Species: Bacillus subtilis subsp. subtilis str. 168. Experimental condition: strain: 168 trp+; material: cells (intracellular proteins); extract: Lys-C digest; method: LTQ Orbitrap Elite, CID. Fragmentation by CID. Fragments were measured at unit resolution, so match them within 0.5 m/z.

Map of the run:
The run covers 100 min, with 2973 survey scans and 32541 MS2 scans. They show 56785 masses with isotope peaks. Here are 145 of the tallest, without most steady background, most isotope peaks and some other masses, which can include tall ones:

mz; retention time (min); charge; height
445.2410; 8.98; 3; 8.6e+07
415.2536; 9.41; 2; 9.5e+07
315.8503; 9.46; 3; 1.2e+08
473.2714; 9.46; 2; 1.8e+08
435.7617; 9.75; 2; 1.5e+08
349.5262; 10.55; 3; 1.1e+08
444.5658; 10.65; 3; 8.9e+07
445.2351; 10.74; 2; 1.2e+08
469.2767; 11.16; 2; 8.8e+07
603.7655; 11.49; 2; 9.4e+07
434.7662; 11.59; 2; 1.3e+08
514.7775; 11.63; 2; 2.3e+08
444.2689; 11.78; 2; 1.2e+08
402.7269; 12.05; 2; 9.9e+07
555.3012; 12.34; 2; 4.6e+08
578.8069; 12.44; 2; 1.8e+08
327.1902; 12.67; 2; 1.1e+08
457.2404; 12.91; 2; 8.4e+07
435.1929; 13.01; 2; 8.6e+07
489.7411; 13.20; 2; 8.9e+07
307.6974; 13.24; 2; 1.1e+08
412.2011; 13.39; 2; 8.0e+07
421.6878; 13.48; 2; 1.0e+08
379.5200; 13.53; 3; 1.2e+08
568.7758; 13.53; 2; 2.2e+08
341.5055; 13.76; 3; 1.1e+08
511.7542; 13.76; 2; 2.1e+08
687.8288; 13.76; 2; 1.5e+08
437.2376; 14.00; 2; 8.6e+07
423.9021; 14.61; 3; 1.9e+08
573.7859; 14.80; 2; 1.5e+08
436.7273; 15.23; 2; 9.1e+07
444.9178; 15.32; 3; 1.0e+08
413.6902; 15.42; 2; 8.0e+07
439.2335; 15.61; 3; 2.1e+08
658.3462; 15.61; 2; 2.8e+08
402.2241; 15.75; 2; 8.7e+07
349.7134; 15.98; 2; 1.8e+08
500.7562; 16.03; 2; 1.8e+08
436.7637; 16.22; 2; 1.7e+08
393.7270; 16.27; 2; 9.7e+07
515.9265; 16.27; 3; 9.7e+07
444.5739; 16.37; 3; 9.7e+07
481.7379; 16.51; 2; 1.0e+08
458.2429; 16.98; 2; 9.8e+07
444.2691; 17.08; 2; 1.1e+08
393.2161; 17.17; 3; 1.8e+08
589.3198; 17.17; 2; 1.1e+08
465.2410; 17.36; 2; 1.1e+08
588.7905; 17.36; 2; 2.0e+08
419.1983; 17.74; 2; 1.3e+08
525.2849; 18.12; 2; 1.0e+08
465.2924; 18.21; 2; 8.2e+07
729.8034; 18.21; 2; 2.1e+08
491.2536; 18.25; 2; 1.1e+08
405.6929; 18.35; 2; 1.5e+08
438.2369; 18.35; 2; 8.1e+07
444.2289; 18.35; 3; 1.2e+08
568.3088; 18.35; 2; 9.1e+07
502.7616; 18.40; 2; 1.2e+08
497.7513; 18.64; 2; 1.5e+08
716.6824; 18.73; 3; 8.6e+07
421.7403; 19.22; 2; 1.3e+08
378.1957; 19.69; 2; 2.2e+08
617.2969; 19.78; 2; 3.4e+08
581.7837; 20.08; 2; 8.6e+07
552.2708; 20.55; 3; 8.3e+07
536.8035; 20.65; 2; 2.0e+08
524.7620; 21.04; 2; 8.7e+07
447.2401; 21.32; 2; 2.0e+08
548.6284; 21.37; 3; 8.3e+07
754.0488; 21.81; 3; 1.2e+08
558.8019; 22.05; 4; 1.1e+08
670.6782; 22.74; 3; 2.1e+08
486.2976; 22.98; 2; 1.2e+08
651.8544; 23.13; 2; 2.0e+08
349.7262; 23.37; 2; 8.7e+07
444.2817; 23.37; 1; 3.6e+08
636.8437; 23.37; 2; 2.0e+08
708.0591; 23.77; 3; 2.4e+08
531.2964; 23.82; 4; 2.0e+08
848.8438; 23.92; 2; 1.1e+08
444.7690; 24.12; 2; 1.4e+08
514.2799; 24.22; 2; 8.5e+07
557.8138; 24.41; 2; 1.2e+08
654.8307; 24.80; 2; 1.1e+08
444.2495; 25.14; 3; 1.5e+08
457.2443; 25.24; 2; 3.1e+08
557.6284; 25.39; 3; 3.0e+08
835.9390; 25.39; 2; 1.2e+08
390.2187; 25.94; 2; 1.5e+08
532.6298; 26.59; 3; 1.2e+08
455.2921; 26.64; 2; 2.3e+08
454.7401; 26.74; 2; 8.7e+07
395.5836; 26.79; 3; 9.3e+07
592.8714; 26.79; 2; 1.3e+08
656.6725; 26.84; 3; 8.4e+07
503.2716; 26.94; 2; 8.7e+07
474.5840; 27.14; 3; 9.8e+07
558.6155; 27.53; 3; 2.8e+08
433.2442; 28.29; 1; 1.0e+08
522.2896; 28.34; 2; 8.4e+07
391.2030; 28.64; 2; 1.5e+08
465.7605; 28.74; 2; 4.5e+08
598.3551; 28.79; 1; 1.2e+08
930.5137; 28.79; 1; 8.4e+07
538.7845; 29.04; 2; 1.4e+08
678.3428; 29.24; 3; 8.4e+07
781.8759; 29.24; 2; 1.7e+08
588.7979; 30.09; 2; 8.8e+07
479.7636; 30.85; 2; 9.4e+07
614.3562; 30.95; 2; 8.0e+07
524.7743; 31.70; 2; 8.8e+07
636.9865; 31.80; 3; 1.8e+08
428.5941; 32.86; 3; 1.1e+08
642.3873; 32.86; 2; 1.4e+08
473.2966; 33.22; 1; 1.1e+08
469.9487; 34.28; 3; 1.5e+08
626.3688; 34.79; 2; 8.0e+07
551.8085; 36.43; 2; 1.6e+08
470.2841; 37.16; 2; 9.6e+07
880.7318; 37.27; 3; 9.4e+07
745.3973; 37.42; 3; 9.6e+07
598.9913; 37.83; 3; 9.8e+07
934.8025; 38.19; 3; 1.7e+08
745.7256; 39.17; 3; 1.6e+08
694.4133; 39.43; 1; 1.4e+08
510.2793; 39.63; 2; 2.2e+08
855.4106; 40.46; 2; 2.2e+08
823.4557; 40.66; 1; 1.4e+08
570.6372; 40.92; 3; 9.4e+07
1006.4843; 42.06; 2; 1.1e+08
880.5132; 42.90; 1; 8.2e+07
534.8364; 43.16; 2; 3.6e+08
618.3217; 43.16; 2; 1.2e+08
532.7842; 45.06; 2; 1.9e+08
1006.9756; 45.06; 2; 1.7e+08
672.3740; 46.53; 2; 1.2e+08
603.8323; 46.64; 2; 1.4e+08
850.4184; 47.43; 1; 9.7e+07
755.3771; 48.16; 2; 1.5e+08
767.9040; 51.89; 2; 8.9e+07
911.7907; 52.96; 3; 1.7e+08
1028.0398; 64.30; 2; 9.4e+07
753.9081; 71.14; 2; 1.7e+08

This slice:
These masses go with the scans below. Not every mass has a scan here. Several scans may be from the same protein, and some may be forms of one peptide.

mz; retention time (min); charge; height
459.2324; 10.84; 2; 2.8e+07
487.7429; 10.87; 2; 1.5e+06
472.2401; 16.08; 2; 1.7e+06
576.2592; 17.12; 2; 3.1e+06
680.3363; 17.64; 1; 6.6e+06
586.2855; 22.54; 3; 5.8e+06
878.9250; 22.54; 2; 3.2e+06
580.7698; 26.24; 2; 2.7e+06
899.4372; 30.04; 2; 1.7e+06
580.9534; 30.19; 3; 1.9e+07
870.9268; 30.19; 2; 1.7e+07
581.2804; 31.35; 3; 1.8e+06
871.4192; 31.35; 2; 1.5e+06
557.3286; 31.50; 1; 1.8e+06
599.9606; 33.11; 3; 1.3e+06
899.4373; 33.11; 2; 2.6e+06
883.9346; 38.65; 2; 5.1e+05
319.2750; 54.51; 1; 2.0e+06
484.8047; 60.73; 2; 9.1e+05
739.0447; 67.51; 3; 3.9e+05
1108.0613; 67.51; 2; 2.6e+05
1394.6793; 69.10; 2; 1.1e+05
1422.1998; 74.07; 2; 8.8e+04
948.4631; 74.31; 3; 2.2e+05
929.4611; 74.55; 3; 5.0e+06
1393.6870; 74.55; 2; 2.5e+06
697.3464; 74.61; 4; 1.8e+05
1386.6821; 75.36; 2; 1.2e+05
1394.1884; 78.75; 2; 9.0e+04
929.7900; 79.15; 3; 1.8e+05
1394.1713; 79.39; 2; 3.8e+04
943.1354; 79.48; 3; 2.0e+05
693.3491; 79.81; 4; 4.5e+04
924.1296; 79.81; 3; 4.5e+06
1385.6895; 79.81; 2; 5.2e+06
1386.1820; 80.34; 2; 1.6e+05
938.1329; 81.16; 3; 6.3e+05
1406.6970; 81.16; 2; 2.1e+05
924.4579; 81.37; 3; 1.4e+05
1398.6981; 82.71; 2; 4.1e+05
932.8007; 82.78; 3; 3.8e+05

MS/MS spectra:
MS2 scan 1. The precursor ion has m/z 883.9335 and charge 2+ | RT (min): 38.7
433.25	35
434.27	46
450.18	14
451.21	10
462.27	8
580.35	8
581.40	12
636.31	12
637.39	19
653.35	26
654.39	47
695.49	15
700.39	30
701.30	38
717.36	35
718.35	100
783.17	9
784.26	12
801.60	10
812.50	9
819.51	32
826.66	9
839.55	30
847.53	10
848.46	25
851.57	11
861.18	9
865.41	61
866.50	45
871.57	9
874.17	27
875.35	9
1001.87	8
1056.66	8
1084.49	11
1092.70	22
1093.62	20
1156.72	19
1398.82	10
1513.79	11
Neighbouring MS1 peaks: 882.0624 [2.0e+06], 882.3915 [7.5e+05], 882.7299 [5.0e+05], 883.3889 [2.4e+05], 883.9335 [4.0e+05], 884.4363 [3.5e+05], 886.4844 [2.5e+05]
Ranking:
1. (+26)-KVDEITNETMGQFTK	25%
From: Nucleoid-associated protein YaaK (yaaK, P24281), if the peptide is right
Fragment assignments: 462.27 (y8-H2O(2+)) | 580.35 (y5) | 695.49 (b6-NH3) | 812.50 (y7) | 826.66 (b7) | 1056.66 (b9) | 1156.72 (y10) | 1398.82 (y12) | 1513.79 (y13)

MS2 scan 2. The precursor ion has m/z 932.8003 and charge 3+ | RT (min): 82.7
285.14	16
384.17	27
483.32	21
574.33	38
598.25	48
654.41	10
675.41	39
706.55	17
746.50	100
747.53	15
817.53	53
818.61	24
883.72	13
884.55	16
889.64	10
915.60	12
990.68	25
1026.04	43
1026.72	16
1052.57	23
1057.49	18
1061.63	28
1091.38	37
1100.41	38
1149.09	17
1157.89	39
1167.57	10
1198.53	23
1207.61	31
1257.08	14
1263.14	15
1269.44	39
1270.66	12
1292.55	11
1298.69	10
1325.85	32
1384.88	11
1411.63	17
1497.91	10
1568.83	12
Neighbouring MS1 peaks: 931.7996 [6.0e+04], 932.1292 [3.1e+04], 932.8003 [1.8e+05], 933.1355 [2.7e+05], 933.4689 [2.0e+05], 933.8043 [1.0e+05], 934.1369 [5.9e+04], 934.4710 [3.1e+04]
Ranking:
1. (+26)-EEVVDPEDIDMLQDLVLAATNEALK	90%
From: Nucleoid-associated protein YaaK (yaaK, P24281)
Fragment assignments: 285.14 (b2) | 384.17 (b3) | 483.32 (b4) | 574.33 (y5) | 598.25 (b5) | 675.41 (y6) | 706.55 (b12(2+)) | 746.50 (y7) | 747.53 (y7 13C) | 817.53 (y8) | 818.61 (y8 13C) | 884.55 (b15(2+)) | 990.68 (b17(2+)) | 1026.04 (b18(2+)) | 1052.57 (b9) | 1061.63 (b19(2+)) | 1100.41 (y20(2+)) | 1157.89 (y21(2+)) | 1167.57 (b10) | 1207.61 (y22(2+)) | 1257.08 (y23(2+)) | 1269.44 (b23(2+)) | 1298.69 (b11) | 1325.85 (b24(2+)) | 1411.63 (b12)

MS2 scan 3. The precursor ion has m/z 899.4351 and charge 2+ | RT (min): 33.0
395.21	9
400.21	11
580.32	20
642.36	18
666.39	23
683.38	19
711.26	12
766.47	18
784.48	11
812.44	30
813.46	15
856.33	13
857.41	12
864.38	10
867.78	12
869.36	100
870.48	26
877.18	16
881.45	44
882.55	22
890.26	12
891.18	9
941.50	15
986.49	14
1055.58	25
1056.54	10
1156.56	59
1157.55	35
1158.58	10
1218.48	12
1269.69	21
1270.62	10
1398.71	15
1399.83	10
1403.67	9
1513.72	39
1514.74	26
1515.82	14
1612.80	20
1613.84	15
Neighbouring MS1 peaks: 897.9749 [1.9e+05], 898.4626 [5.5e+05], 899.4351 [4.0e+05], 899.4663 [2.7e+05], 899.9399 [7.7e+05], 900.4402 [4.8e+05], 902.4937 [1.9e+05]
Ranking:
1. (cam)-KVDEITNETMGQFTK	85%
From: Nucleoid-associated protein YaaK (yaaK, P24281)
Fragment assignments: 395.21 (y3) | 400.21 (b3) | 580.32 (y5) | 642.36 (b5) | 711.26 (y6) | 812.44 (y7) | 813.46 (y7 13C) | 941.50 (y8) | 986.49 (b8) | 1055.58 (y9) | 1056.54 (y9 13C) | 1156.56 (y10) | 1157.55 (y10 13C) | 1218.48 (b10) | 1269.69 (y11) | 1270.62 (y11 13C) | 1398.71 (y12) | 1399.83 (y12 13C) | 1403.67 (b12) | 1513.72 (y13) | 1514.74 (y13 13C) | 1612.80 (y14) | 1613.84 (y14 13C)

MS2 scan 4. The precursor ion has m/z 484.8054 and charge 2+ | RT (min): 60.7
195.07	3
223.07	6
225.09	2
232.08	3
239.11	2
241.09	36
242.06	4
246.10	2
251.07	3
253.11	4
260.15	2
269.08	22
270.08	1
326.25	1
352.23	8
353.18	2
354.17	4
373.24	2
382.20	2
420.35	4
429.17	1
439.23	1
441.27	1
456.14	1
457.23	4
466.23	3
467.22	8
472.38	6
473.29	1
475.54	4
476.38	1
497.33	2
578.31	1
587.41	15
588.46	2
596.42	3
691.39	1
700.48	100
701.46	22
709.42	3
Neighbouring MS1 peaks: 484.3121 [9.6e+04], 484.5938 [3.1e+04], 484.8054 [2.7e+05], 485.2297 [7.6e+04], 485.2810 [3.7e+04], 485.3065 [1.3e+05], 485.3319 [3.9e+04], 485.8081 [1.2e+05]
Ranking:
1. (+26)-EILDVIIK	75%
From: Nucleoid-associated protein YaaK (yaaK, P24281), if the peptide is right
Fragment assignments: 241.09 (a2) | 251.07 (b2-H2O) | 269.08 (b2) | 354.17 (a3) | 373.24 (y3) | 472.38 (y4) | 473.29 (y4 13C) | 497.33 (b4) | 587.41 (y5) | 588.46 (y5 13C) | 596.42 (b5) | 700.48 (y6) | 701.46 (y6 13C) | 709.42 (b6)

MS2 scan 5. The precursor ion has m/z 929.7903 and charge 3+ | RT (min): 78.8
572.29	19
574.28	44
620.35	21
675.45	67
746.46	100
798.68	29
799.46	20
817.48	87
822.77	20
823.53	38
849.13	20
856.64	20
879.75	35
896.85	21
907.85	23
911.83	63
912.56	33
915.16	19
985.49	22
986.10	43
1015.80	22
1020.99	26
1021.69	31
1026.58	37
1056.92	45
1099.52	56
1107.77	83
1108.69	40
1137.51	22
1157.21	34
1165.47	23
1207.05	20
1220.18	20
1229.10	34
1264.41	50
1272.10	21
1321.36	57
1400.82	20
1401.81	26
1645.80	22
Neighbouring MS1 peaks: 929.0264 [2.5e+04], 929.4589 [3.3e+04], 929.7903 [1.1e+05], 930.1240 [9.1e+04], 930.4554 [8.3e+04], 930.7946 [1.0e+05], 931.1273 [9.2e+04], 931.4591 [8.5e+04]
Compared with scan 2, the neutral mass is about 9.03 Da lighter. Recurring here: that scan's y5, y6, y7 and y8. Shifted by that mass, divided by the ion's charge: scan 2's b15(2+) to 879.75, b17(2+) to 986.10, b18(2+) to 1021.69, b19(2+) to 1056.92, b24(2+) to 1321.36.
Ranking:
1. EEVVDPEDIDM(ox)LQ(deam)DLVLAATNEALK	70%
2. EEVVDPEDIDM(ox)LQDLVLAATNEALK selected as M+1	10%
From: Nucleoid-associated protein YaaK (yaaK, P24281), if the peptide is right
Fragment assignments, taking the likeliest candidate: 572.29 (b5) | 574.28 (y5) | 675.45 (y6) | 746.46 (y7) | 817.48 (y8) | 823.53 (b14(2+)) | 879.75 (b15(2+)) | 912.56 (y9-H2O) | 986.10 (b17(2+)) | 1021.69 (b18(2+)) | 1026.58 (b9) | 1056.92 (b19(2+)) | 1107.77 (b20(2+)) | 1220.18 (b22-H2O(2+)) | 1229.10 (b22(2+)) | 1321.36 (b24(2+)) | 1401.81 (b12) | 1645.80 (b14)

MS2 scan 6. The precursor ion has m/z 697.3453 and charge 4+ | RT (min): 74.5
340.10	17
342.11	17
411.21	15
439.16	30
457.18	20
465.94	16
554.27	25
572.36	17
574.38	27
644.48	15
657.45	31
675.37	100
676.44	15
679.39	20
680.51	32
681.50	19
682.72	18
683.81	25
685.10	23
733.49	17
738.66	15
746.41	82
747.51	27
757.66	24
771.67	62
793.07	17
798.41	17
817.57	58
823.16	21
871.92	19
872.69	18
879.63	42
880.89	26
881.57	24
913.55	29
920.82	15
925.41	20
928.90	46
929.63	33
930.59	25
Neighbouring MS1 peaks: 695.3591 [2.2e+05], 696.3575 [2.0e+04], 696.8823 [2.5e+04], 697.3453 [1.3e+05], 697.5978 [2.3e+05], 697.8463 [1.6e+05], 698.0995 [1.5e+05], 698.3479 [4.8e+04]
Against scan 2, this peptide measures about 10.03 Da lighter. Shared peaks include that scan's y5, y6, y7 and y8. Shifted by that mass, divided by the ion's charge: that scan's b15(2+) to 879.63.
Ranking:
1. EEVVDPEDIDM(ox)LQDLVLAATNEALK	90%
From: Nucleoid-associated protein YaaK (yaaK, P24281)
Fragment assignments: 465.94 (y9(2+)) | 554.27 (b5-H2O) | 572.36 (b5) | 574.38 (y5) | 675.37 (y6) | 676.44 (y6 13C) | 746.41 (y7) | 747.51 (y7 13C) | 798.41 (b7) | 817.57 (y8) | 823.16 (b14(2+)) | 879.63 (b15(2+)) | 880.89 (y16(2+)) | 913.55 (b8 or y9-NH3) | 928.90 (b16(2+))

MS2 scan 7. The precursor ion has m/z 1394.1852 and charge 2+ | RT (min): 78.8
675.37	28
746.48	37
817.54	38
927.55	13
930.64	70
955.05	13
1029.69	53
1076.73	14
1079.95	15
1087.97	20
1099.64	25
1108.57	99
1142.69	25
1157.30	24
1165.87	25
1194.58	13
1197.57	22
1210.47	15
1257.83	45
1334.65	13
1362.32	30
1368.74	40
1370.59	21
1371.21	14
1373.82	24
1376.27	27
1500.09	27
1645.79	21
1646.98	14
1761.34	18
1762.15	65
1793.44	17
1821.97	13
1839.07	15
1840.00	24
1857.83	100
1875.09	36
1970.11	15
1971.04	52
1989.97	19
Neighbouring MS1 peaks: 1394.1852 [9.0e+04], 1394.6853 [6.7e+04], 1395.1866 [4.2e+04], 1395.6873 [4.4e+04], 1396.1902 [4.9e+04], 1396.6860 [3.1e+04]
Compared with scan 6, this peptide measures about 1.00 Da heavier. Recurring here: scan 6's y6, y7 and y8.
Ranking:
1. EEVVDPEDIDM(ox)LQ(deam)DLVLAATNEALK	95%
From: Nucleoid-associated protein YaaK (yaaK, P24281)
Fragment assignments: 675.37 (y6) | 746.48 (y7) | 817.54 (y8) | 930.64 (y9) | 1029.69 (y10) | 1099.64 (y20-H2O(2+)) | 1108.57 (y20(2+)) | 1142.69 (y11) | 1157.30 (y21-H2O(2+)) | 1257.83 (y12) | 1500.09 (y14) | 1645.79 (b14) | 1646.98 (y15) | 1762.15 (y16) | 1840.00 (b16-H2O) | 1857.83 (b16) | 1875.09 (y17) | 1971.04 (b17) | 1989.97 (y18)

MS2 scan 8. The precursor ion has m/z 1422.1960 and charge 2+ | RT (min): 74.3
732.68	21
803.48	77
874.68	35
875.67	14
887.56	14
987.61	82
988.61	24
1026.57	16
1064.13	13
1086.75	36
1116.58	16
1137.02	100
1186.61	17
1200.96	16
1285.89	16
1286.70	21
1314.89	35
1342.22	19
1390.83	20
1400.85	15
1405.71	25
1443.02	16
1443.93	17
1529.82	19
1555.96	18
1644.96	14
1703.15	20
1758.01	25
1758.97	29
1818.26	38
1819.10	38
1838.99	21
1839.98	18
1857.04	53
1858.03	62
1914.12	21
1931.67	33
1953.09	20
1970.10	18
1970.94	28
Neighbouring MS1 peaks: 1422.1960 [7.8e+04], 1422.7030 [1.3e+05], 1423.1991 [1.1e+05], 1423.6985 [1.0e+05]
Against scan 6, this peptide measures about 57.03 Da heavier. Moved by the same mass: that scan's y6 to 732.68, y7 to 803.48, y8 to 874.68.
Ranking:
1. EEVVDPEDIDM(ox)LQDLVLAATNE(cam)ALK	65%
From: Nucleoid-associated protein YaaK (yaaK, P24281), if the peptide is right
Fragment assignments: 732.68 (y6) | 803.48 (y7) | 874.68 (y8) | 875.67 (y8 13C) | 987.61 (y9) | 988.61 (y9 13C) | 1026.57 (b9) | 1086.75 (y10) | 1137.02 (y20(2+)) | 1314.89 (y12) | 1443.02 (y13) | 1443.93 (y13 13C) | 1529.82 (b13) | 1555.96 (y14) | 1644.96 (b14) | 1703.15 (y15) | 1758.01 (b15) | 1758.97 (b15 13C) | 1818.26 (y16) | 1819.10 (y16 13C) | 1838.99 (b16-H2O) | 1857.04 (b16) | 1858.03 (b16 13C) | 1914.12 (y17-NH3) | 1953.09 (b17-NH3) | 1970.10 (b17)

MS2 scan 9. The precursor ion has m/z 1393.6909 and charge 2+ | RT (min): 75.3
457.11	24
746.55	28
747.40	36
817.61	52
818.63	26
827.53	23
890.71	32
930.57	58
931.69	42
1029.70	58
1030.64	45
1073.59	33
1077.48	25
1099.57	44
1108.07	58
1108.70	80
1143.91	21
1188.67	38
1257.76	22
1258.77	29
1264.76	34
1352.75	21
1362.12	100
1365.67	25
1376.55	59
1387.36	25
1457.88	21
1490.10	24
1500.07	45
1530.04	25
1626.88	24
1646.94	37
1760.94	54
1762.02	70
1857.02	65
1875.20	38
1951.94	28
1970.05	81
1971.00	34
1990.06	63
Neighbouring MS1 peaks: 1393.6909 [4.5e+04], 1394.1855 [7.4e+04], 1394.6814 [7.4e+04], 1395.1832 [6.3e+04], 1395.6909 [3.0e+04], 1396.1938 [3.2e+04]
Relative to scan 7, this peptide measures about 0.99 Da lighter. The peaks in common include scan 7's y7, y8, y9, y10 and y12.
Ranking:
1. EEVVDPEDIDM(ox)LQDLVLAATNEALK	90%
From: Nucleoid-associated protein YaaK (yaaK, P24281)
Fragment assignments: 457.11 (b4) | 746.55 (y7) | 817.61 (y8) | 818.63 (y8 13C) | 930.57 (y9) | 931.69 (y9 13C) | 1029.70 (y10) | 1030.64 (y10 13C) | 1108.07 (y20(2+)) | 1257.76 (y12) | 1264.76 (y23(2+)) | 1530.04 (b13) | 1626.88 (b14-H2O) | 1760.94 (y16) | 1762.02 (y16 13C) | 1857.02 (b16) | 1951.94 (b17-H2O) | 1970.05 (b17) | 1971.00 (b17 13C)

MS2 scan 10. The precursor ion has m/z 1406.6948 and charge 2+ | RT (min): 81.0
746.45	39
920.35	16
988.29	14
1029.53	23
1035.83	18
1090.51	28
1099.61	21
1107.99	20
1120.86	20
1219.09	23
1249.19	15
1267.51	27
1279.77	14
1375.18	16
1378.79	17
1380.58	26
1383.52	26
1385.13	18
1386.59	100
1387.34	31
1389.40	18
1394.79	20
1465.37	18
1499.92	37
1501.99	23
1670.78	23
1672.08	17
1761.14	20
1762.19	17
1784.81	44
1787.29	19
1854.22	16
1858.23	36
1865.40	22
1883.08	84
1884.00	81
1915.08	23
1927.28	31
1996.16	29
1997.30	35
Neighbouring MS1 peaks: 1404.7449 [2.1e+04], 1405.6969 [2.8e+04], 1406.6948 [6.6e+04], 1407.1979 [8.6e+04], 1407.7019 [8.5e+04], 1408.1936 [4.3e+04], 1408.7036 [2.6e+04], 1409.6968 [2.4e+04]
Ranking:
1. (+26)-EEVVDPEDIDM(ox)LQDLVLAATNEALK	35%
From: Nucleoid-associated protein YaaK (yaaK, P24281), if the peptide is right
Fragment assignments: 746.45 (y7) | 1029.53 (y10) | 1670.78 (b14) | 1761.14 (y16) | 1762.19 (y16 13C) | 1883.08 (b16) | 1884.00 (b16 13C) | 1996.16 (b17) | 1997.30 (b17 13C)

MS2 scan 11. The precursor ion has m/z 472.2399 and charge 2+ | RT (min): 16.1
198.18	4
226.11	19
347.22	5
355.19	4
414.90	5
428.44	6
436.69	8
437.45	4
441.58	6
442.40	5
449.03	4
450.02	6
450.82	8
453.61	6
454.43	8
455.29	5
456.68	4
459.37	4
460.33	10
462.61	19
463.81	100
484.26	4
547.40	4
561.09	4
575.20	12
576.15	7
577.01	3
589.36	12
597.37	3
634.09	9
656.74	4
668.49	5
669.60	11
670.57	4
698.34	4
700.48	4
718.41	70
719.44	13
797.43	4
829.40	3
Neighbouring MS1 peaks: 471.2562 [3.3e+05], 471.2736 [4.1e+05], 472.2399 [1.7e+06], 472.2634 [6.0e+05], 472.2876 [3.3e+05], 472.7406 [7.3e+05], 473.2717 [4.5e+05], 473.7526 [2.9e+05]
Ranking:
1. (+26)-AQEELAEK	80%
From: Nucleoid-associated protein YaaK (yaaK, P24281), if the peptide is right
Fragment assignments: 198.18 (a2) | 226.11 (b2) | 347.22 (y3) | 355.19 (b3) | 460.33 (y4) | 484.26 (b4) | 589.36 (y5) | 597.37 (b5) | 668.49 (b6) | 700.48 (y6-H2O) | 718.41 (y6) | 719.44 (y6 13C) | 797.43 (b7) | 829.40 (y7-NH3)

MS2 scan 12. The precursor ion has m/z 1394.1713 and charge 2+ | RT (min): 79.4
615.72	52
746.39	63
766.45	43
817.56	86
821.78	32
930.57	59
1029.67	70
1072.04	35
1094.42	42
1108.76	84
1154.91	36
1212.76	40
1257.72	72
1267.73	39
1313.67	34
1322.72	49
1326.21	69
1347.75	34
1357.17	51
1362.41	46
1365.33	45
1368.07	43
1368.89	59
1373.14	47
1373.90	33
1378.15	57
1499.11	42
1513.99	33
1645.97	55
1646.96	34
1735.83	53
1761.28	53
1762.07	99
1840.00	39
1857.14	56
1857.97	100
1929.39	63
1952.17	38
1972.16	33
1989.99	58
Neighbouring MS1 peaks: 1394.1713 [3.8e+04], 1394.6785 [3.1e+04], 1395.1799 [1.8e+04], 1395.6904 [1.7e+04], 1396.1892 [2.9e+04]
Same precursor as scan 7. The peaks in common include that scan's y8, y9, y10, y12, y15, y16, y18 and y20(2+).
Ranking:
1. EEVVDPEDIDM(ox)LQ(deam)DLVLAATNEALK	75%
From: Nucleoid-associated protein YaaK (yaaK, P24281), if the peptide is right
Fragment assignments: 746.39 (y7) | 817.56 (y8) | 930.57 (y9) | 1029.67 (y10) | 1108.76 (y20(2+)) | 1257.72 (y12) | 1646.96 (y15) | 1762.07 (y16) | 1857.97 (b16) | 1989.99 (y18)

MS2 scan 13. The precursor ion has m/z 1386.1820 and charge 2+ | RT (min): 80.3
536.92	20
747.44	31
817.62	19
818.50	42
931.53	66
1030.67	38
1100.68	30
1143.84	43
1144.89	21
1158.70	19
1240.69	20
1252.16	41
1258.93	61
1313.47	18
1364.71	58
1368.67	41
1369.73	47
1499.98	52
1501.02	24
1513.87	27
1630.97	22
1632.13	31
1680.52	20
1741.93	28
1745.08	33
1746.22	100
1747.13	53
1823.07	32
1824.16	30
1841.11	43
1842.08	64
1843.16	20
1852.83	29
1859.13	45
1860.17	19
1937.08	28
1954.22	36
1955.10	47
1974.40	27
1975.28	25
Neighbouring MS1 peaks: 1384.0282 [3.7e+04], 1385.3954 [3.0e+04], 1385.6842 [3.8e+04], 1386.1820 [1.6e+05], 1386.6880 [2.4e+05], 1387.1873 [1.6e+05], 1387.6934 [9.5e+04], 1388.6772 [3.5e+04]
Against scan 7, this peptide measures about 16.01 Da lighter. The peaks in common include that scan's y14. Moved by the same mass, divided by the ion's charge: scan 7's y15 to 1630.97, y16 to 1746.22, y17 to 1859.13, y18 to 1974.40, y20(2+) to 1100.68.
Ranking:
1. EEVVDPEDIDMLQDLVLAATN(deam)EALK	90%
From: Nucleoid-associated protein YaaK (yaaK, P24281)
Fragment assignments: 747.44 (y7) | 818.50 (y8) | 931.53 (y9) | 1030.67 (y10) | 1100.68 (y20(2+)) | 1143.84 (y11) | 1144.89 (y11 13C) | 1240.69 (y12-H2O) | 1258.93 (y12) | 1499.98 (y14) | 1501.02 (y14 13C) | 1513.87 (b13) | 1630.97 (y15) | 1741.93 (b15) | 1746.22 (y16) | 1747.13 (y16 13C) | 1823.07 (b16-H2O) | 1824.16 (b16-H2O 13C) | 1841.11 (b16) | 1859.13 (y17) | 1860.17 (y17 13C) | 1937.08 (b17-NH3) | 1954.22 (b17) | 1955.10 (b17 13C) | 1974.40 (y18) | 1975.28 (y18 13C)

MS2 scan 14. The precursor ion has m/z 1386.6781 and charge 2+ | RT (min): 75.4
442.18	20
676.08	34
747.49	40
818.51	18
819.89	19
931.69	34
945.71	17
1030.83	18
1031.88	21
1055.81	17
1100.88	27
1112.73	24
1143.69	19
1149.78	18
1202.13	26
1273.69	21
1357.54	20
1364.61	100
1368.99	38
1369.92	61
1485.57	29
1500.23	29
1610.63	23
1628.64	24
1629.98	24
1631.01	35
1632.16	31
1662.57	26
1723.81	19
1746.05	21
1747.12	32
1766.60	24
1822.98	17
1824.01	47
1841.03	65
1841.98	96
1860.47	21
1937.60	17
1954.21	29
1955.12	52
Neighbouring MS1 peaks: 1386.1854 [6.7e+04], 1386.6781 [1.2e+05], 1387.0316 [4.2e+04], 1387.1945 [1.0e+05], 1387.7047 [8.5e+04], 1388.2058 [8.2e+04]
Ranking:
1. EEVVDPEDIDMLQDLVLAATN(deam)EALK selected as M+1	90%
From: Nucleoid-associated protein YaaK (yaaK, P24281)
Fragment assignments: 747.49 (y7) | 818.51 (y8) | 931.69 (y9) | 1030.83 (y10) | 1100.88 (y20(2+)) | 1143.69 (y11) | 1500.23 (y14) | 1610.63 (b14-H2O) | 1628.64 (b14) | 1631.01 (y15) | 1632.16 (y15 13C) | 1723.81 (b15-H2O) | 1746.05 (y16) | 1822.98 (b16-H2O) | 1824.01 (b16-NH3) | 1841.03 (b16) | 1954.21 (b17)

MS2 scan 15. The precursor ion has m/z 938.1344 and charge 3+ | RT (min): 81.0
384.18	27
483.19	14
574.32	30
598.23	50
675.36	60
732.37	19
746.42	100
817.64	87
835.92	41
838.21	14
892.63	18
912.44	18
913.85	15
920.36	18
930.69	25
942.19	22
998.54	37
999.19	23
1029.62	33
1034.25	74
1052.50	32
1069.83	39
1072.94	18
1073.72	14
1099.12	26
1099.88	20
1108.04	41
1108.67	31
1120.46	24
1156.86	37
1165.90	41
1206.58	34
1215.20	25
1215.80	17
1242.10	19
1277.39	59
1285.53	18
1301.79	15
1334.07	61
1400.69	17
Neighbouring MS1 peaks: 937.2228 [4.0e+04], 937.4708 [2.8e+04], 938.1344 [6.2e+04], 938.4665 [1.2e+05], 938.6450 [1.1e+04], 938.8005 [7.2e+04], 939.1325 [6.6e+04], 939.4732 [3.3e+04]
Ranking:
1. (+26)-EEVVDPEDIDM(ox)LQDLVLAATNEALK	40%
From: Nucleoid-associated protein YaaK (yaaK, P24281), if the peptide is right
Fragment assignments: 384.18 (b3) | 483.19 (b4) | 574.32 (y5) | 598.23 (b5) | 675.36 (y6) | 746.42 (y7) | 817.64 (y8) | 835.92 (b14(2+)) | 892.63 (b15(2+)) | 912.44 (y9-H2O) | 930.69 (y9) | 942.19 (b16(2+)) | 998.54 (b17(2+)) | 1029.62 (y10) | 1034.25 (b18(2+)) | 1052.50 (b9) | 1069.83 (b19(2+)) | 1099.12 (y20-H2O(2+)) | 1108.04 (y20(2+)) | 1120.46 (b20(2+)) | 1165.90 (y21(2+)) | 1215.20 (y22(2+)) | 1277.39 (b23(2+)) | 1334.07 (b24(2+))

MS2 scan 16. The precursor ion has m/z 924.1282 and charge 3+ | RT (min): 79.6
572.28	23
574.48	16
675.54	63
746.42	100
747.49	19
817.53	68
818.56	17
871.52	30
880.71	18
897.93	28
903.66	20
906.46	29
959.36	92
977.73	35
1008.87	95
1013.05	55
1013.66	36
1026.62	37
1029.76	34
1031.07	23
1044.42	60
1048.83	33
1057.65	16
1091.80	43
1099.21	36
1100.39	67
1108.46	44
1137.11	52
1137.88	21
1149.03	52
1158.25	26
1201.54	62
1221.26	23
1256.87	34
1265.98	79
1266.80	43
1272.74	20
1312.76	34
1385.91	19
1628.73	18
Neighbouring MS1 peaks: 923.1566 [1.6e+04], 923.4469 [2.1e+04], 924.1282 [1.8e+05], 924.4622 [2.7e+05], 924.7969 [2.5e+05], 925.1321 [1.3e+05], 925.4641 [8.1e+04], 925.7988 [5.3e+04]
Compared with scan 6, this peptide measures about 15.99 Da lighter. The peaks in common include that scan's y5, y6, y7 and y8. Moved by the same mass, divided by the ion's charge: that scan's b15(2+) to 871.52.
Ranking:
1. EEVVDPEDIDMLQDLVLAATNEALK	90%
From: Nucleoid-associated protein YaaK (yaaK, P24281)
Fragment assignments: 572.28 (b5 or y11(2+)) | 574.48 (y5) | 675.54 (y6) | 746.42 (y7) | 747.49 (y7 13C) | 817.53 (y8) | 818.56 (y8 13C) | 871.52 (b15(2+)) | 977.73 (b17(2+)) | 1013.05 (b18(2+)) | 1026.62 (b9) | 1029.76 (y10) | 1048.83 (b19(2+)) | 1099.21 (b20(2+)) | 1100.39 (y20(2+)) | 1256.87 (y23(2+)) | 1272.74 (b11) | 1312.76 (b24(2+)) | 1385.91 (y13) | 1628.73 (b14)

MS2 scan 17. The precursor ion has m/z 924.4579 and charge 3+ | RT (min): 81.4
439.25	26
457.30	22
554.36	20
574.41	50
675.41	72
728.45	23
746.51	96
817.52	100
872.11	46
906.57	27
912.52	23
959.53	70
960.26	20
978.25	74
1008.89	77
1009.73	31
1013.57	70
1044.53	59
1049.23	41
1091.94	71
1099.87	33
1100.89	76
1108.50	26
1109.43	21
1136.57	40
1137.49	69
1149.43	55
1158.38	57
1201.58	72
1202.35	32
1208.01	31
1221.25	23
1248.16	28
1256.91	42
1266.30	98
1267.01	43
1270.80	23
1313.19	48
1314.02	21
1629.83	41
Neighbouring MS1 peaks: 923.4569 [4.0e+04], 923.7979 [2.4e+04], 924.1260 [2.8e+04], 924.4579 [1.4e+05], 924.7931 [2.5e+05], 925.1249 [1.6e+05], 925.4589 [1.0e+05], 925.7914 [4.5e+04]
Relative to scan 16, this peptide measures about 0.99 Da heavier. Recurring here: that scan's b19(2+), b24(2+), y5, y6, y7 and y8.
Ranking:
1. EEVVDPEDIDMLQ(deam)DLVLAATNEALK	80%
From: Nucleoid-associated protein YaaK (yaaK, P24281), if the peptide is right
Fragment assignments: 439.25 (b4-H2O) | 457.30 (b4) | 554.36 (b5-H2O) | 574.41 (y5) | 675.41 (y6) | 728.45 (y7-H2O) | 746.51 (y7) | 817.52 (y8) | 872.11 (b15(2+)) | 912.52 (b16-H2O(2+) or y9-H2O) | 978.25 (b17(2+)) | 1013.57 (b18(2+)) | 1049.23 (b19(2+)) | 1099.87 (b20(2+)) | 1100.89 (y20(2+)) | 1158.38 (y21(2+)) | 1208.01 (y22(2+)) | 1221.25 (b22(2+)) | 1256.91 (b23(2+)) | 1313.19 (b24(2+)) | 1629.83 (b14)

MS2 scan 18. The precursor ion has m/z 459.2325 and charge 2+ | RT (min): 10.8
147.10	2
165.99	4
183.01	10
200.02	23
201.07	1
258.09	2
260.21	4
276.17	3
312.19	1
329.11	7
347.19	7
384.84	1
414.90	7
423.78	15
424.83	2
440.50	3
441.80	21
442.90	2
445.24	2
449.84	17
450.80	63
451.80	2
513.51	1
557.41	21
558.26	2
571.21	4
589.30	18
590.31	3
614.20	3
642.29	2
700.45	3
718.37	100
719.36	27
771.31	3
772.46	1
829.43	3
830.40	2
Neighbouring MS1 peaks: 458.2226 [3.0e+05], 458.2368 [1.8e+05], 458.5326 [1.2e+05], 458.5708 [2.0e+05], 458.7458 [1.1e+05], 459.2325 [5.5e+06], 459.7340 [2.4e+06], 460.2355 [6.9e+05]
Ranking:
1. AQEELAEK	99%
From: Nucleoid-associated protein YaaK (yaaK, P24281)
Fragment assignments: 147.10 (y1) | 183.01 (b2-NH3) | 200.02 (b2) | 276.17 (y2) | 347.19 (y3) | 423.78 (y7(2+)) | 571.21 (b5) | 589.30 (y5) | 590.31 (y5 13C) | 614.20 (a6) | 642.29 (b6) | 700.45 (y6-H2O) | 718.37 (y6) | 719.36 (y6 13C) | 771.31 (b7) | 772.46 (b7 13C) | 829.43 (y7-NH3) | 830.40 (y7-NH3 13C)

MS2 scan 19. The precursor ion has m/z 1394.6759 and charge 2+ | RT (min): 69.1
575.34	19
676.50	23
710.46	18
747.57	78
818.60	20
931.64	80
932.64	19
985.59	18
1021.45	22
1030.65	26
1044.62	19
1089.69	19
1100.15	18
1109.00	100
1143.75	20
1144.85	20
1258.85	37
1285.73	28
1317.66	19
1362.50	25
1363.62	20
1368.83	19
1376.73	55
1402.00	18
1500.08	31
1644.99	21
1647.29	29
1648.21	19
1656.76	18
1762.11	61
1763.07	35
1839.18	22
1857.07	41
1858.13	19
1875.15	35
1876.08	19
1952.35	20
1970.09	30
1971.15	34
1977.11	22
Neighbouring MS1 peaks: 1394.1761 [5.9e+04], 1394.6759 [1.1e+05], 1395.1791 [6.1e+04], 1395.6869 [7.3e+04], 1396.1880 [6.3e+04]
Ranking:
1. EEVVDPEDIDM(ox)LQDLVLAATN(deam)EALK selected as M+1	90%
From: Nucleoid-associated protein YaaK (yaaK, P24281)
Fragment assignments: 575.34 (y5) | 676.50 (y6) | 747.57 (y7) | 818.60 (y8) | 931.64 (y9) | 932.64 (y9 13C) | 1030.65 (y10) | 1109.00 (y20(2+)) | 1143.75 (y11) | 1258.85 (y12) | 1368.83 (y13-H2O) | 1500.08 (y14) | 1644.99 (b14) | 1762.11 (y16) | 1763.07 (y16 13C) | 1857.07 (b16) | 1875.15 (y17) | 1876.08 (y17 13C) | 1970.09 (b17) | 1971.15 (b17 13C)

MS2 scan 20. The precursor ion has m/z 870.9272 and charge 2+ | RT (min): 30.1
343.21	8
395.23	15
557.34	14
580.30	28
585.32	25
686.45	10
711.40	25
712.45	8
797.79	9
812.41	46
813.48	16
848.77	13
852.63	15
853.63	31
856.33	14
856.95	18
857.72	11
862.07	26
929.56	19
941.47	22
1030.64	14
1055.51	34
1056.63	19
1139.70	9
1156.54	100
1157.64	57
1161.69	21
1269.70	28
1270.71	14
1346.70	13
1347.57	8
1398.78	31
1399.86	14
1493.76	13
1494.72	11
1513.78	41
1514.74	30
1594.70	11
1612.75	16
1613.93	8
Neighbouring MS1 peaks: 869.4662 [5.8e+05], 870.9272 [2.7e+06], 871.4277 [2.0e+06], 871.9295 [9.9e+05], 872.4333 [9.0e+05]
Relative to scan 3, the neutral mass is about 57.02 Da lighter. Recurring here: that scan's y7, y8, y9, y10, y11, y12, y13 and y14. Shifted by that mass: scan 3's b3 to 343.21, b5 to 585.32, b8 to 929.56, b10 to 1161.69, b12 to 1346.70.
Ranking:
1. KVDEITNETMGQFTK	99%
From: Nucleoid-associated protein YaaK (yaaK, P24281)
Fragment assignments: 343.21 (b3) | 395.23 (y3) | 557.34 (a5) | 580.30 (y5) | 585.32 (b5) | 686.45 (b6) | 711.40 (y6) | 712.45 (y6 13C) | 812.41 (y7) | 813.48 (y7 13C) | 862.07 (precursor-H2O(2+)) | 929.56 (b8) | 941.47 (y8) | 1030.64 (b9) | 1055.51 (y9) | 1056.63 (y9 13C) | 1156.54 (y10) | 1157.64 (y10 13C) | 1161.69 (b10) | 1269.70 (y11) | 1270.71 (y11 13C) | 1346.70 (b12) | 1347.57 (b12 13C) | 1398.78 (y12) | 1399.86 (y12 13C) | 1493.76 (b13) | 1494.72 (b13 13C) | 1513.78 (y13) | 1514.74 (y13 13C) | 1594.70 (b14) | 1612.75 (y14) | 1613.93 (y14 13C)

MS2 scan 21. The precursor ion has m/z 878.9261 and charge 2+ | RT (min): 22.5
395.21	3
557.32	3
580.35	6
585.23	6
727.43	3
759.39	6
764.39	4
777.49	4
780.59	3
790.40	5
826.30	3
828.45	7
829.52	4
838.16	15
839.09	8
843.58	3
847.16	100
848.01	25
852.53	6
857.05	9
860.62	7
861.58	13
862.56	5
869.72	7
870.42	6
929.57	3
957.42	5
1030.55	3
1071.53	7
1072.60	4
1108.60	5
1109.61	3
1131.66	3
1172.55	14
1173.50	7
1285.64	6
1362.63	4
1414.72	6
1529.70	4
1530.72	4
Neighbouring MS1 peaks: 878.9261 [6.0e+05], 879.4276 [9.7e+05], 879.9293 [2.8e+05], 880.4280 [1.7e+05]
Against scan 20, this peptide measures about 16.00 Da heavier. The peaks in common include scan 20's b5, b8, b9, y3 and y5. Moved by the same mass: that scan's b12 to 1362.63, y6 to 727.43, y7 to 828.45, y8 to 957.42, y9 to 1071.53.
Ranking:
1. KVDEITNETM(ox)GQFTK	99%
From: Nucleoid-associated protein YaaK (yaaK, P24281)
Fragment assignments: 395.21 (y3) | 557.32 (a5) | 580.35 (y5) | 585.23 (b5) | 727.43 (y6) | 828.45 (y7) | 829.52 (y7 13C) | 929.57 (b8) | 957.42 (y8) | 1030.55 (b9) | 1071.53 (y9) | 1072.60 (y9 13C) | 1172.55 (y10) | 1173.50 (y10 13C) | 1285.64 (y11) | 1362.63 (b12) | 1414.72 (y12) | 1529.70 (y13) | 1530.72 (y13 13C)

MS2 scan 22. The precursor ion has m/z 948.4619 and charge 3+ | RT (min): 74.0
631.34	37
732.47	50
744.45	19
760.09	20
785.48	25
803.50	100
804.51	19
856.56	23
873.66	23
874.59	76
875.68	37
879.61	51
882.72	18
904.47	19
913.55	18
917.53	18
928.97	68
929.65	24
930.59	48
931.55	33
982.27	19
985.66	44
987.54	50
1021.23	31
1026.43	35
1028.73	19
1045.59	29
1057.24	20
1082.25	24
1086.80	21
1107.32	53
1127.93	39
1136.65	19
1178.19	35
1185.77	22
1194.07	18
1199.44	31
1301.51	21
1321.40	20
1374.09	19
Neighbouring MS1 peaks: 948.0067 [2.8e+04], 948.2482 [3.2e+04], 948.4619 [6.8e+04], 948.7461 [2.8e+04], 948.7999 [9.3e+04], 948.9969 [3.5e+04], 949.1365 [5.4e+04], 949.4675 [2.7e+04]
Ranking:
1. EEVVDPEDIDM(ox)LQDLVLAATNE(cam)ALK	35%
From: Nucleoid-associated protein YaaK (yaaK, P24281), if the peptide is right
Fragment assignments: 631.34 (y5) | 732.47 (y6) | 785.48 (y7-H2O) | 803.50 (y7) | 804.51 (y7 13C) | 856.56 (y8-H2O) | 874.59 (y8) | 875.68 (y8 13C) | 879.61 (b15(2+)) | 913.55 (b8) | 928.97 (b16(2+)) | 985.66 (b17(2+)) | 987.54 (y9) | 1021.23 (b18(2+)) | 1026.43 (b9) | 1086.80 (y10) | 1107.32 (b20(2+)) | 1136.65 (y20(2+)) | 1194.07 (y21(2+)) | 1199.44 (y11)

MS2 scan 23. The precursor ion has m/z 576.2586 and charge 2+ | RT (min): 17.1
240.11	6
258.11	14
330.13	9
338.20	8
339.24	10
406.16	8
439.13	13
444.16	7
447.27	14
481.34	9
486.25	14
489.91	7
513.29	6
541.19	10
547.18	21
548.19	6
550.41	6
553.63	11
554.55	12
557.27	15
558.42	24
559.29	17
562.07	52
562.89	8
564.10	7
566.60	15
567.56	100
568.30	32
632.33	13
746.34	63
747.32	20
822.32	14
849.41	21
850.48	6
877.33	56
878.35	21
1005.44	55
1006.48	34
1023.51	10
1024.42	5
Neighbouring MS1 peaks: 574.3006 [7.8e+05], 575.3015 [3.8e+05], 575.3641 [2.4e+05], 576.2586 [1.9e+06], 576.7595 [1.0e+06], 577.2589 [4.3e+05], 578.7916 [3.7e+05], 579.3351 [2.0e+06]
Ranking:
1. (ac)-MRGGMGNMQK	99%
From: Nucleoid-associated protein YaaK (yaaK, P24281)
Fragment assignments: 258.11 (y2-NH3) | 330.13 (b2) | 406.16 (y3) | 444.16 (b4) | 489.91 (y9(2+)) | 557.27 (b5-H2O) | 567.56 (precursor-H2O(2+)) | 632.33 (b6) | 746.34 (b7) | 747.32 (b7 13C) | 822.32 (y8) | 849.41 (a8) | 877.33 (b8) | 878.35 (b8 13C) | 1005.44 (b9) | 1006.48 (b9 13C)

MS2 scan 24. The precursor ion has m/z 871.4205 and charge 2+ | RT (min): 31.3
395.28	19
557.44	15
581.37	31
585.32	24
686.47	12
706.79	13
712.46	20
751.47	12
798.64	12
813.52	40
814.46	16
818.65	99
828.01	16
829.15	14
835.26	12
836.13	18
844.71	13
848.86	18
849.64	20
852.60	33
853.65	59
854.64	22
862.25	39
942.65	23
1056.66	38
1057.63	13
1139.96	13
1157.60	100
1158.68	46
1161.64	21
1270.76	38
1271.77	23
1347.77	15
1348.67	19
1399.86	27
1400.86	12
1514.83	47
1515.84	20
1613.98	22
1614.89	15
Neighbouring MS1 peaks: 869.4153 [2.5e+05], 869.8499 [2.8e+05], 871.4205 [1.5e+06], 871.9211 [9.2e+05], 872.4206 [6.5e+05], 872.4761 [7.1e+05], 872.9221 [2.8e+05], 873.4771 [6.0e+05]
Compared with scan 20, the neutral mass is about 0.99 Da heavier. Shared peaks include scan 20's b5, b6, b10 and y3.
Ranking:
1. KVDEITNETMGQ(deam)FTK	98%
From: Nucleoid-associated protein YaaK (yaaK, P24281)
Fragment assignments: 395.28 (y3) | 557.44 (a5) | 581.37 (y5) | 585.32 (b5) | 686.47 (b6) | 712.46 (y6) | 798.64 (b14(2+) or y14-H2O(2+)) | 813.52 (y7) | 814.46 (y7 13C) | 862.25 (precursor-H2O(2+)) | 942.65 (y8) | 1056.66 (y9) | 1057.63 (y9 13C) | 1157.60 (y10) | 1158.68 (y10 13C) | 1161.64 (b10) | 1270.76 (y11) | 1271.77 (y11 13C) | 1347.77 (b12) | 1399.86 (y12) | 1400.86 (y12 13C) | 1514.83 (y13) | 1515.84 (y13 13C) | 1613.98 (y14) | 1614.89 (y14 13C)

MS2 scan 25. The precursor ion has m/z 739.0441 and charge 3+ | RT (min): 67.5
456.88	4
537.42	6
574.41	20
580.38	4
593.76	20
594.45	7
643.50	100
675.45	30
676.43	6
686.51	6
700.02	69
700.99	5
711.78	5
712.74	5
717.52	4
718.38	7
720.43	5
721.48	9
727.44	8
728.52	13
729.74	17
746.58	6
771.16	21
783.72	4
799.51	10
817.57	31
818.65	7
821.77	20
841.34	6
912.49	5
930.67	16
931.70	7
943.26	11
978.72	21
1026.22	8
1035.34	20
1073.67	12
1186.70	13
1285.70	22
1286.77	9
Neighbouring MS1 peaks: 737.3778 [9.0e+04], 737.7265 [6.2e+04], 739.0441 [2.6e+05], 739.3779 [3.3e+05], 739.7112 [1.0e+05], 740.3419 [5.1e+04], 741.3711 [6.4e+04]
Relative to scan 6, this peptide measures about 571.24 Da lighter. Shared peaks include that scan's y5, y6, y7 and y8. Moved by the same mass, divided by the ion's charge: scan 6's b15(2+) to 593.76 (b10(2+) here), b16(2+) to 643.50 (b11(2+) here).
Ranking:
1. PEDIDM(ox)LQDLVLAATNEALK	90%
From: Nucleoid-associated protein YaaK (yaaK, P24281)
Fragment assignments: 574.41 (y5) | 593.76 (b10(2+)) | 643.50 (b11(2+)) | 675.45 (y6) | 676.43 (y6 13C) | 700.02 (b12(2+)) | 717.52 (b6) | 728.52 (y7-H2O) | 746.58 (y7) | 771.16 (b14(2+)) | 799.51 (y8-H2O) | 817.57 (y8) | 818.65 (y8 13C) | 821.77 (b15(2+)) | 930.67 (y9) | 931.70 (y9 13C) | 943.26 (b17(2+)) | 978.72 (b18(2+)) | 1026.22 (b19-H2O(2+)) | 1035.34 (b19(2+)) | 1073.67 (b9) | 1186.70 (b10) | 1285.70 (b11) | 1286.77 (b11 13C)

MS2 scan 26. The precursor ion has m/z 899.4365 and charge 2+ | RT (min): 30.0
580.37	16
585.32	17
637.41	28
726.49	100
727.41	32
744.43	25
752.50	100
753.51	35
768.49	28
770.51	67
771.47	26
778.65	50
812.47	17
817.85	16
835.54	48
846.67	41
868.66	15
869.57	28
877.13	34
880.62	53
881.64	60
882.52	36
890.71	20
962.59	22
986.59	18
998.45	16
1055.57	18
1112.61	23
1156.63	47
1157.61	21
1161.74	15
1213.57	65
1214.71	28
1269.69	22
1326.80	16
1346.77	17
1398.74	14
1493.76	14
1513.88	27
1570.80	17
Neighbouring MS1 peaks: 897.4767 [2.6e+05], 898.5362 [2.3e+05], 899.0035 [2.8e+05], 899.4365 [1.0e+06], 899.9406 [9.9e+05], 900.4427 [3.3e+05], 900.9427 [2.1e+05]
Ranking: not identified

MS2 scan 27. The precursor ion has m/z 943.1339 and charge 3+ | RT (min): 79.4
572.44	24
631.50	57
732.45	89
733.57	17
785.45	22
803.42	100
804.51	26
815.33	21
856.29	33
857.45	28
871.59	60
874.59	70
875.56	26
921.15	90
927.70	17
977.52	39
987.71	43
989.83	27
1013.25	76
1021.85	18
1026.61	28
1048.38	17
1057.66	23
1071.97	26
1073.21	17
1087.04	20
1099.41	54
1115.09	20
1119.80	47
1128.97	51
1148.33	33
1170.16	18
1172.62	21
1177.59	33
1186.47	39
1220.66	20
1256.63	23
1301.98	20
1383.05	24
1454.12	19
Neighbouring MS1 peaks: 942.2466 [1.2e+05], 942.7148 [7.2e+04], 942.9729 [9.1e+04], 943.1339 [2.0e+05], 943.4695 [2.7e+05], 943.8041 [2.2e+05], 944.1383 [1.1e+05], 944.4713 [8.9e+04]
Ranking:
1. EEVVDPEDIDMLQDLVLAATNE(cam)ALK	30%
From: Nucleoid-associated protein YaaK (yaaK, P24281), if the peptide is right
Fragment assignments: 572.44 (b5) | 631.50 (y5) | 732.45 (y6) | 733.57 (y6 13C) | 785.45 (y7-H2O) | 803.42 (y7) | 804.51 (y7 13C) | 815.33 (b14(2+)) | 871.59 (b15(2+)) | 874.59 (y8) | 875.56 (y8 13C) | 921.15 (b16(2+)) | 977.52 (b17(2+)) | 987.71 (y9) | 1013.25 (b18(2+)) | 1026.61 (b9) | 1099.41 (b20(2+)) | 1128.97 (y20(2+)) | 1186.47 (y21(2+))

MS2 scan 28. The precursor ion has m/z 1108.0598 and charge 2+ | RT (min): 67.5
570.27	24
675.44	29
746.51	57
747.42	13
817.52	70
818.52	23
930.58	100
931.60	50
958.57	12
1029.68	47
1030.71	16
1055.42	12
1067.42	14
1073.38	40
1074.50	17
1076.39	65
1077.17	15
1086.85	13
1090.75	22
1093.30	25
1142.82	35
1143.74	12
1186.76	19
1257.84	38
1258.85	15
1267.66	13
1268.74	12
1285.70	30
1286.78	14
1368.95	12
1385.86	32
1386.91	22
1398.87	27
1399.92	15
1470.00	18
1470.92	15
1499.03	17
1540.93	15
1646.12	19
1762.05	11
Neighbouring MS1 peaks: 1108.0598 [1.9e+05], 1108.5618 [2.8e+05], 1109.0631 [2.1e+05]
Same neutral mass as scan 25, at another charge and at about the same time. The peaks in common include scan 25's b9, b10, b11, y6, y7, y8 and y9.
Ranking:
1. PEDIDM(ox)LQDLVLAATNEALK	99%
From: Nucleoid-associated protein YaaK (yaaK, P24281)
Fragment assignments: 570.27 (b5) | 675.44 (y6) | 746.51 (y7) | 747.42 (y7 13C) | 817.52 (y8) | 818.52 (y8 13C) | 930.58 (y9) | 931.60 (y9 13C) | 958.57 (b8) | 1029.68 (y10) | 1030.71 (y10 13C) | 1055.42 (b9-H2O) | 1073.38 (b9) | 1074.50 (b9 13C) | 1142.82 (y11) | 1143.74 (y11 13C) | 1186.76 (b10) | 1257.84 (y12) | 1258.85 (y12 13C) | 1267.66 (b11-H2O) | 1268.74 (b11-H2O 13C) | 1285.70 (b11) | 1286.78 (b11 13C) | 1385.86 (y13) | 1386.91 (y13 13C) | 1398.87 (b12) | 1399.92 (b12 13C) | 1499.03 (y14) | 1540.93 (b14) | 1646.12 (y15)

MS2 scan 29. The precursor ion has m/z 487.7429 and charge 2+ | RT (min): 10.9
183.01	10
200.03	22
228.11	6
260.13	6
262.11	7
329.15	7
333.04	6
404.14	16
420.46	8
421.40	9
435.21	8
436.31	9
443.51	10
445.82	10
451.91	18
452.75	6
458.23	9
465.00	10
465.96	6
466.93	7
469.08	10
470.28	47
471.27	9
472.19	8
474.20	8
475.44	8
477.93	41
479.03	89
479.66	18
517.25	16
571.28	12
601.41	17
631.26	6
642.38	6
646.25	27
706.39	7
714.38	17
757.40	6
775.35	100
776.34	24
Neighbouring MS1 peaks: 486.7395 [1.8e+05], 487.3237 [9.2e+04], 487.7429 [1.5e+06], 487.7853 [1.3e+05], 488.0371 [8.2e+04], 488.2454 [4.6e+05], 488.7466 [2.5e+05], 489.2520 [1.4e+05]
Against scan 18, this peptide measures about 57.02 Da heavier. The peaks in common include that scan's b2, b5 and b6. Shifted by that mass: that scan's y2 to 333.04, y3 to 404.14, y5 to 646.25, y6 to 775.35.
Ranking:
1. AQEELAE(cam)K	75%
From: Nucleoid-associated protein YaaK (yaaK, P24281), if the peptide is right
Fragment assignments: 183.01 (b2-NH3) | 200.03 (b2) | 329.15 (b3) | 333.04 (y2) | 404.14 (y3) | 458.23 (b4) | 479.03 (precursor-H2O(2+)) | 517.25 (y4) | 571.28 (b5) | 642.38 (b6) | 646.25 (y5) | 757.40 (y6-H2O) | 775.35 (y6) | 776.34 (y6 13C)

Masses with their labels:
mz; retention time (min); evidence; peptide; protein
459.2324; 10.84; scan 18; AQEELAEK; yaaK
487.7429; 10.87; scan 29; AQEELAE(cam)K (uncertain); yaaK, if the peptide is right
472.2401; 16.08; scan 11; (+26)-AQEELAEK (uncertain); yaaK, if the peptide is right
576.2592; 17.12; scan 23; (ac)-MRGGMGNMQK; yaaK
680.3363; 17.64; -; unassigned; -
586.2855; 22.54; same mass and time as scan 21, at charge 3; KVDEITNETM(ox)GQFTK; yaaK
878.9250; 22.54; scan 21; KVDEITNETM(ox)GQFTK; yaaK
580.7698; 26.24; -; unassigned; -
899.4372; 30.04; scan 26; unassigned; -
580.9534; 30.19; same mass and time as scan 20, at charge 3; KVDEITNETMGQFTK; yaaK
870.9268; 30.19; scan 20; KVDEITNETMGQFTK; yaaK
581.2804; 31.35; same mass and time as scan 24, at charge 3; KVDEITNETMGQ(deam)FTK; yaaK
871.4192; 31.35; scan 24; KVDEITNETMGQ(deam)FTK; yaaK
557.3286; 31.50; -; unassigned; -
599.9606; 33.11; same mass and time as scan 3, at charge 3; (cam)-KVDEITNETMGQFTK; yaaK
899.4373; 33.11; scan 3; (cam)-KVDEITNETMGQFTK; yaaK
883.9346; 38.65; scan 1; (+26)-KVDEITNETMGQFTK (only a guess); yaaK, if the peptide is right
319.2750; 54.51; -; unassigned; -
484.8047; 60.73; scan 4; (+26)-EILDVIIK (uncertain); yaaK, if the peptide is right
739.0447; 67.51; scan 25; PEDIDM(ox)LQDLVLAATNEALK; yaaK
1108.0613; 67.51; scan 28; PEDIDM(ox)LQDLVLAATNEALK; yaaK
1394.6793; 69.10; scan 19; EEVVDPEDIDM(ox)LQDLVLAATN(deam)EALK selected as M+1; yaaK
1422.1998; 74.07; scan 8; EEVVDPEDIDM(ox)LQDLVLAATNE(cam)ALK (uncertain); yaaK, if the peptide is right
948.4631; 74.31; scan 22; EEVVDPEDIDM(ox)LQDLVLAATNE(cam)ALK (only a guess); yaaK, if the peptide is right
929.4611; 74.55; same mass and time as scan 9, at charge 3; EEVVDPEDIDM(ox)LQDLVLAATNEALK; yaaK
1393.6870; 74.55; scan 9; EEVVDPEDIDM(ox)LQDLVLAATNEALK; yaaK
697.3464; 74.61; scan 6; EEVVDPEDIDM(ox)LQDLVLAATNEALK; yaaK
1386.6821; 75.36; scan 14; EEVVDPEDIDMLQDLVLAATN(deam)EALK selected as M+1; yaaK
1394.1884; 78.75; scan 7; EEVVDPEDIDM(ox)LQ(deam)DLVLAATNEALK; yaaK
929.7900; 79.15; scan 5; EEVVDPEDIDM(ox)LQ(deam)DLVLAATNEALK (uncertain); yaaK, if the peptide is right
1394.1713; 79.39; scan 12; EEVVDPEDIDM(ox)LQ(deam)DLVLAATNEALK (uncertain); yaaK, if the peptide is right
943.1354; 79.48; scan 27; EEVVDPEDIDMLQDLVLAATNE(cam)ALK (only a guess); yaaK, if the peptide is right
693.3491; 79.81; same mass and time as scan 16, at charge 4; EEVVDPEDIDMLQDLVLAATNEALK; yaaK
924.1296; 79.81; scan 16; EEVVDPEDIDMLQDLVLAATNEALK; yaaK
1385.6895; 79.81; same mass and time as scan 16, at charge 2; EEVVDPEDIDMLQDLVLAATNEALK; yaaK
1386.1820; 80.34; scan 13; EEVVDPEDIDMLQDLVLAATN(deam)EALK; yaaK
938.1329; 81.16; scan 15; (+26)-EEVVDPEDIDM(ox)LQDLVLAATNEALK (only a guess); yaaK, if the peptide is right
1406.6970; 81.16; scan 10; (+26)-EEVVDPEDIDM(ox)LQDLVLAATNEALK (only a guess); yaaK, if the peptide is right
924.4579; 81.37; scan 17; EEVVDPEDIDMLQ(deam)DLVLAATNEALK (uncertain); yaaK, if the peptide is right
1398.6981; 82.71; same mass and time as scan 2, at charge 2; (+26)-EEVVDPEDIDMLQDLVLAATNEALK; yaaK
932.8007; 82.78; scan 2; (+26)-EEVVDPEDIDMLQDLVLAATNEALK; yaaK

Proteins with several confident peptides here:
- Scans 2, 3, 6, 7, 9, 13, 14, 16, 18, 19, 20, 21, 23, 24, 25 and 28: 5 peptides of Nucleoid-associated protein YaaK (yaaK, P24281). These scans cover residues 1-10, 25-32 and 60-99 of its 107 residues. Scans 1, 4, 5, 8, 10, 11, 12, 15, 17, 22, 27 and 29 may belong here too.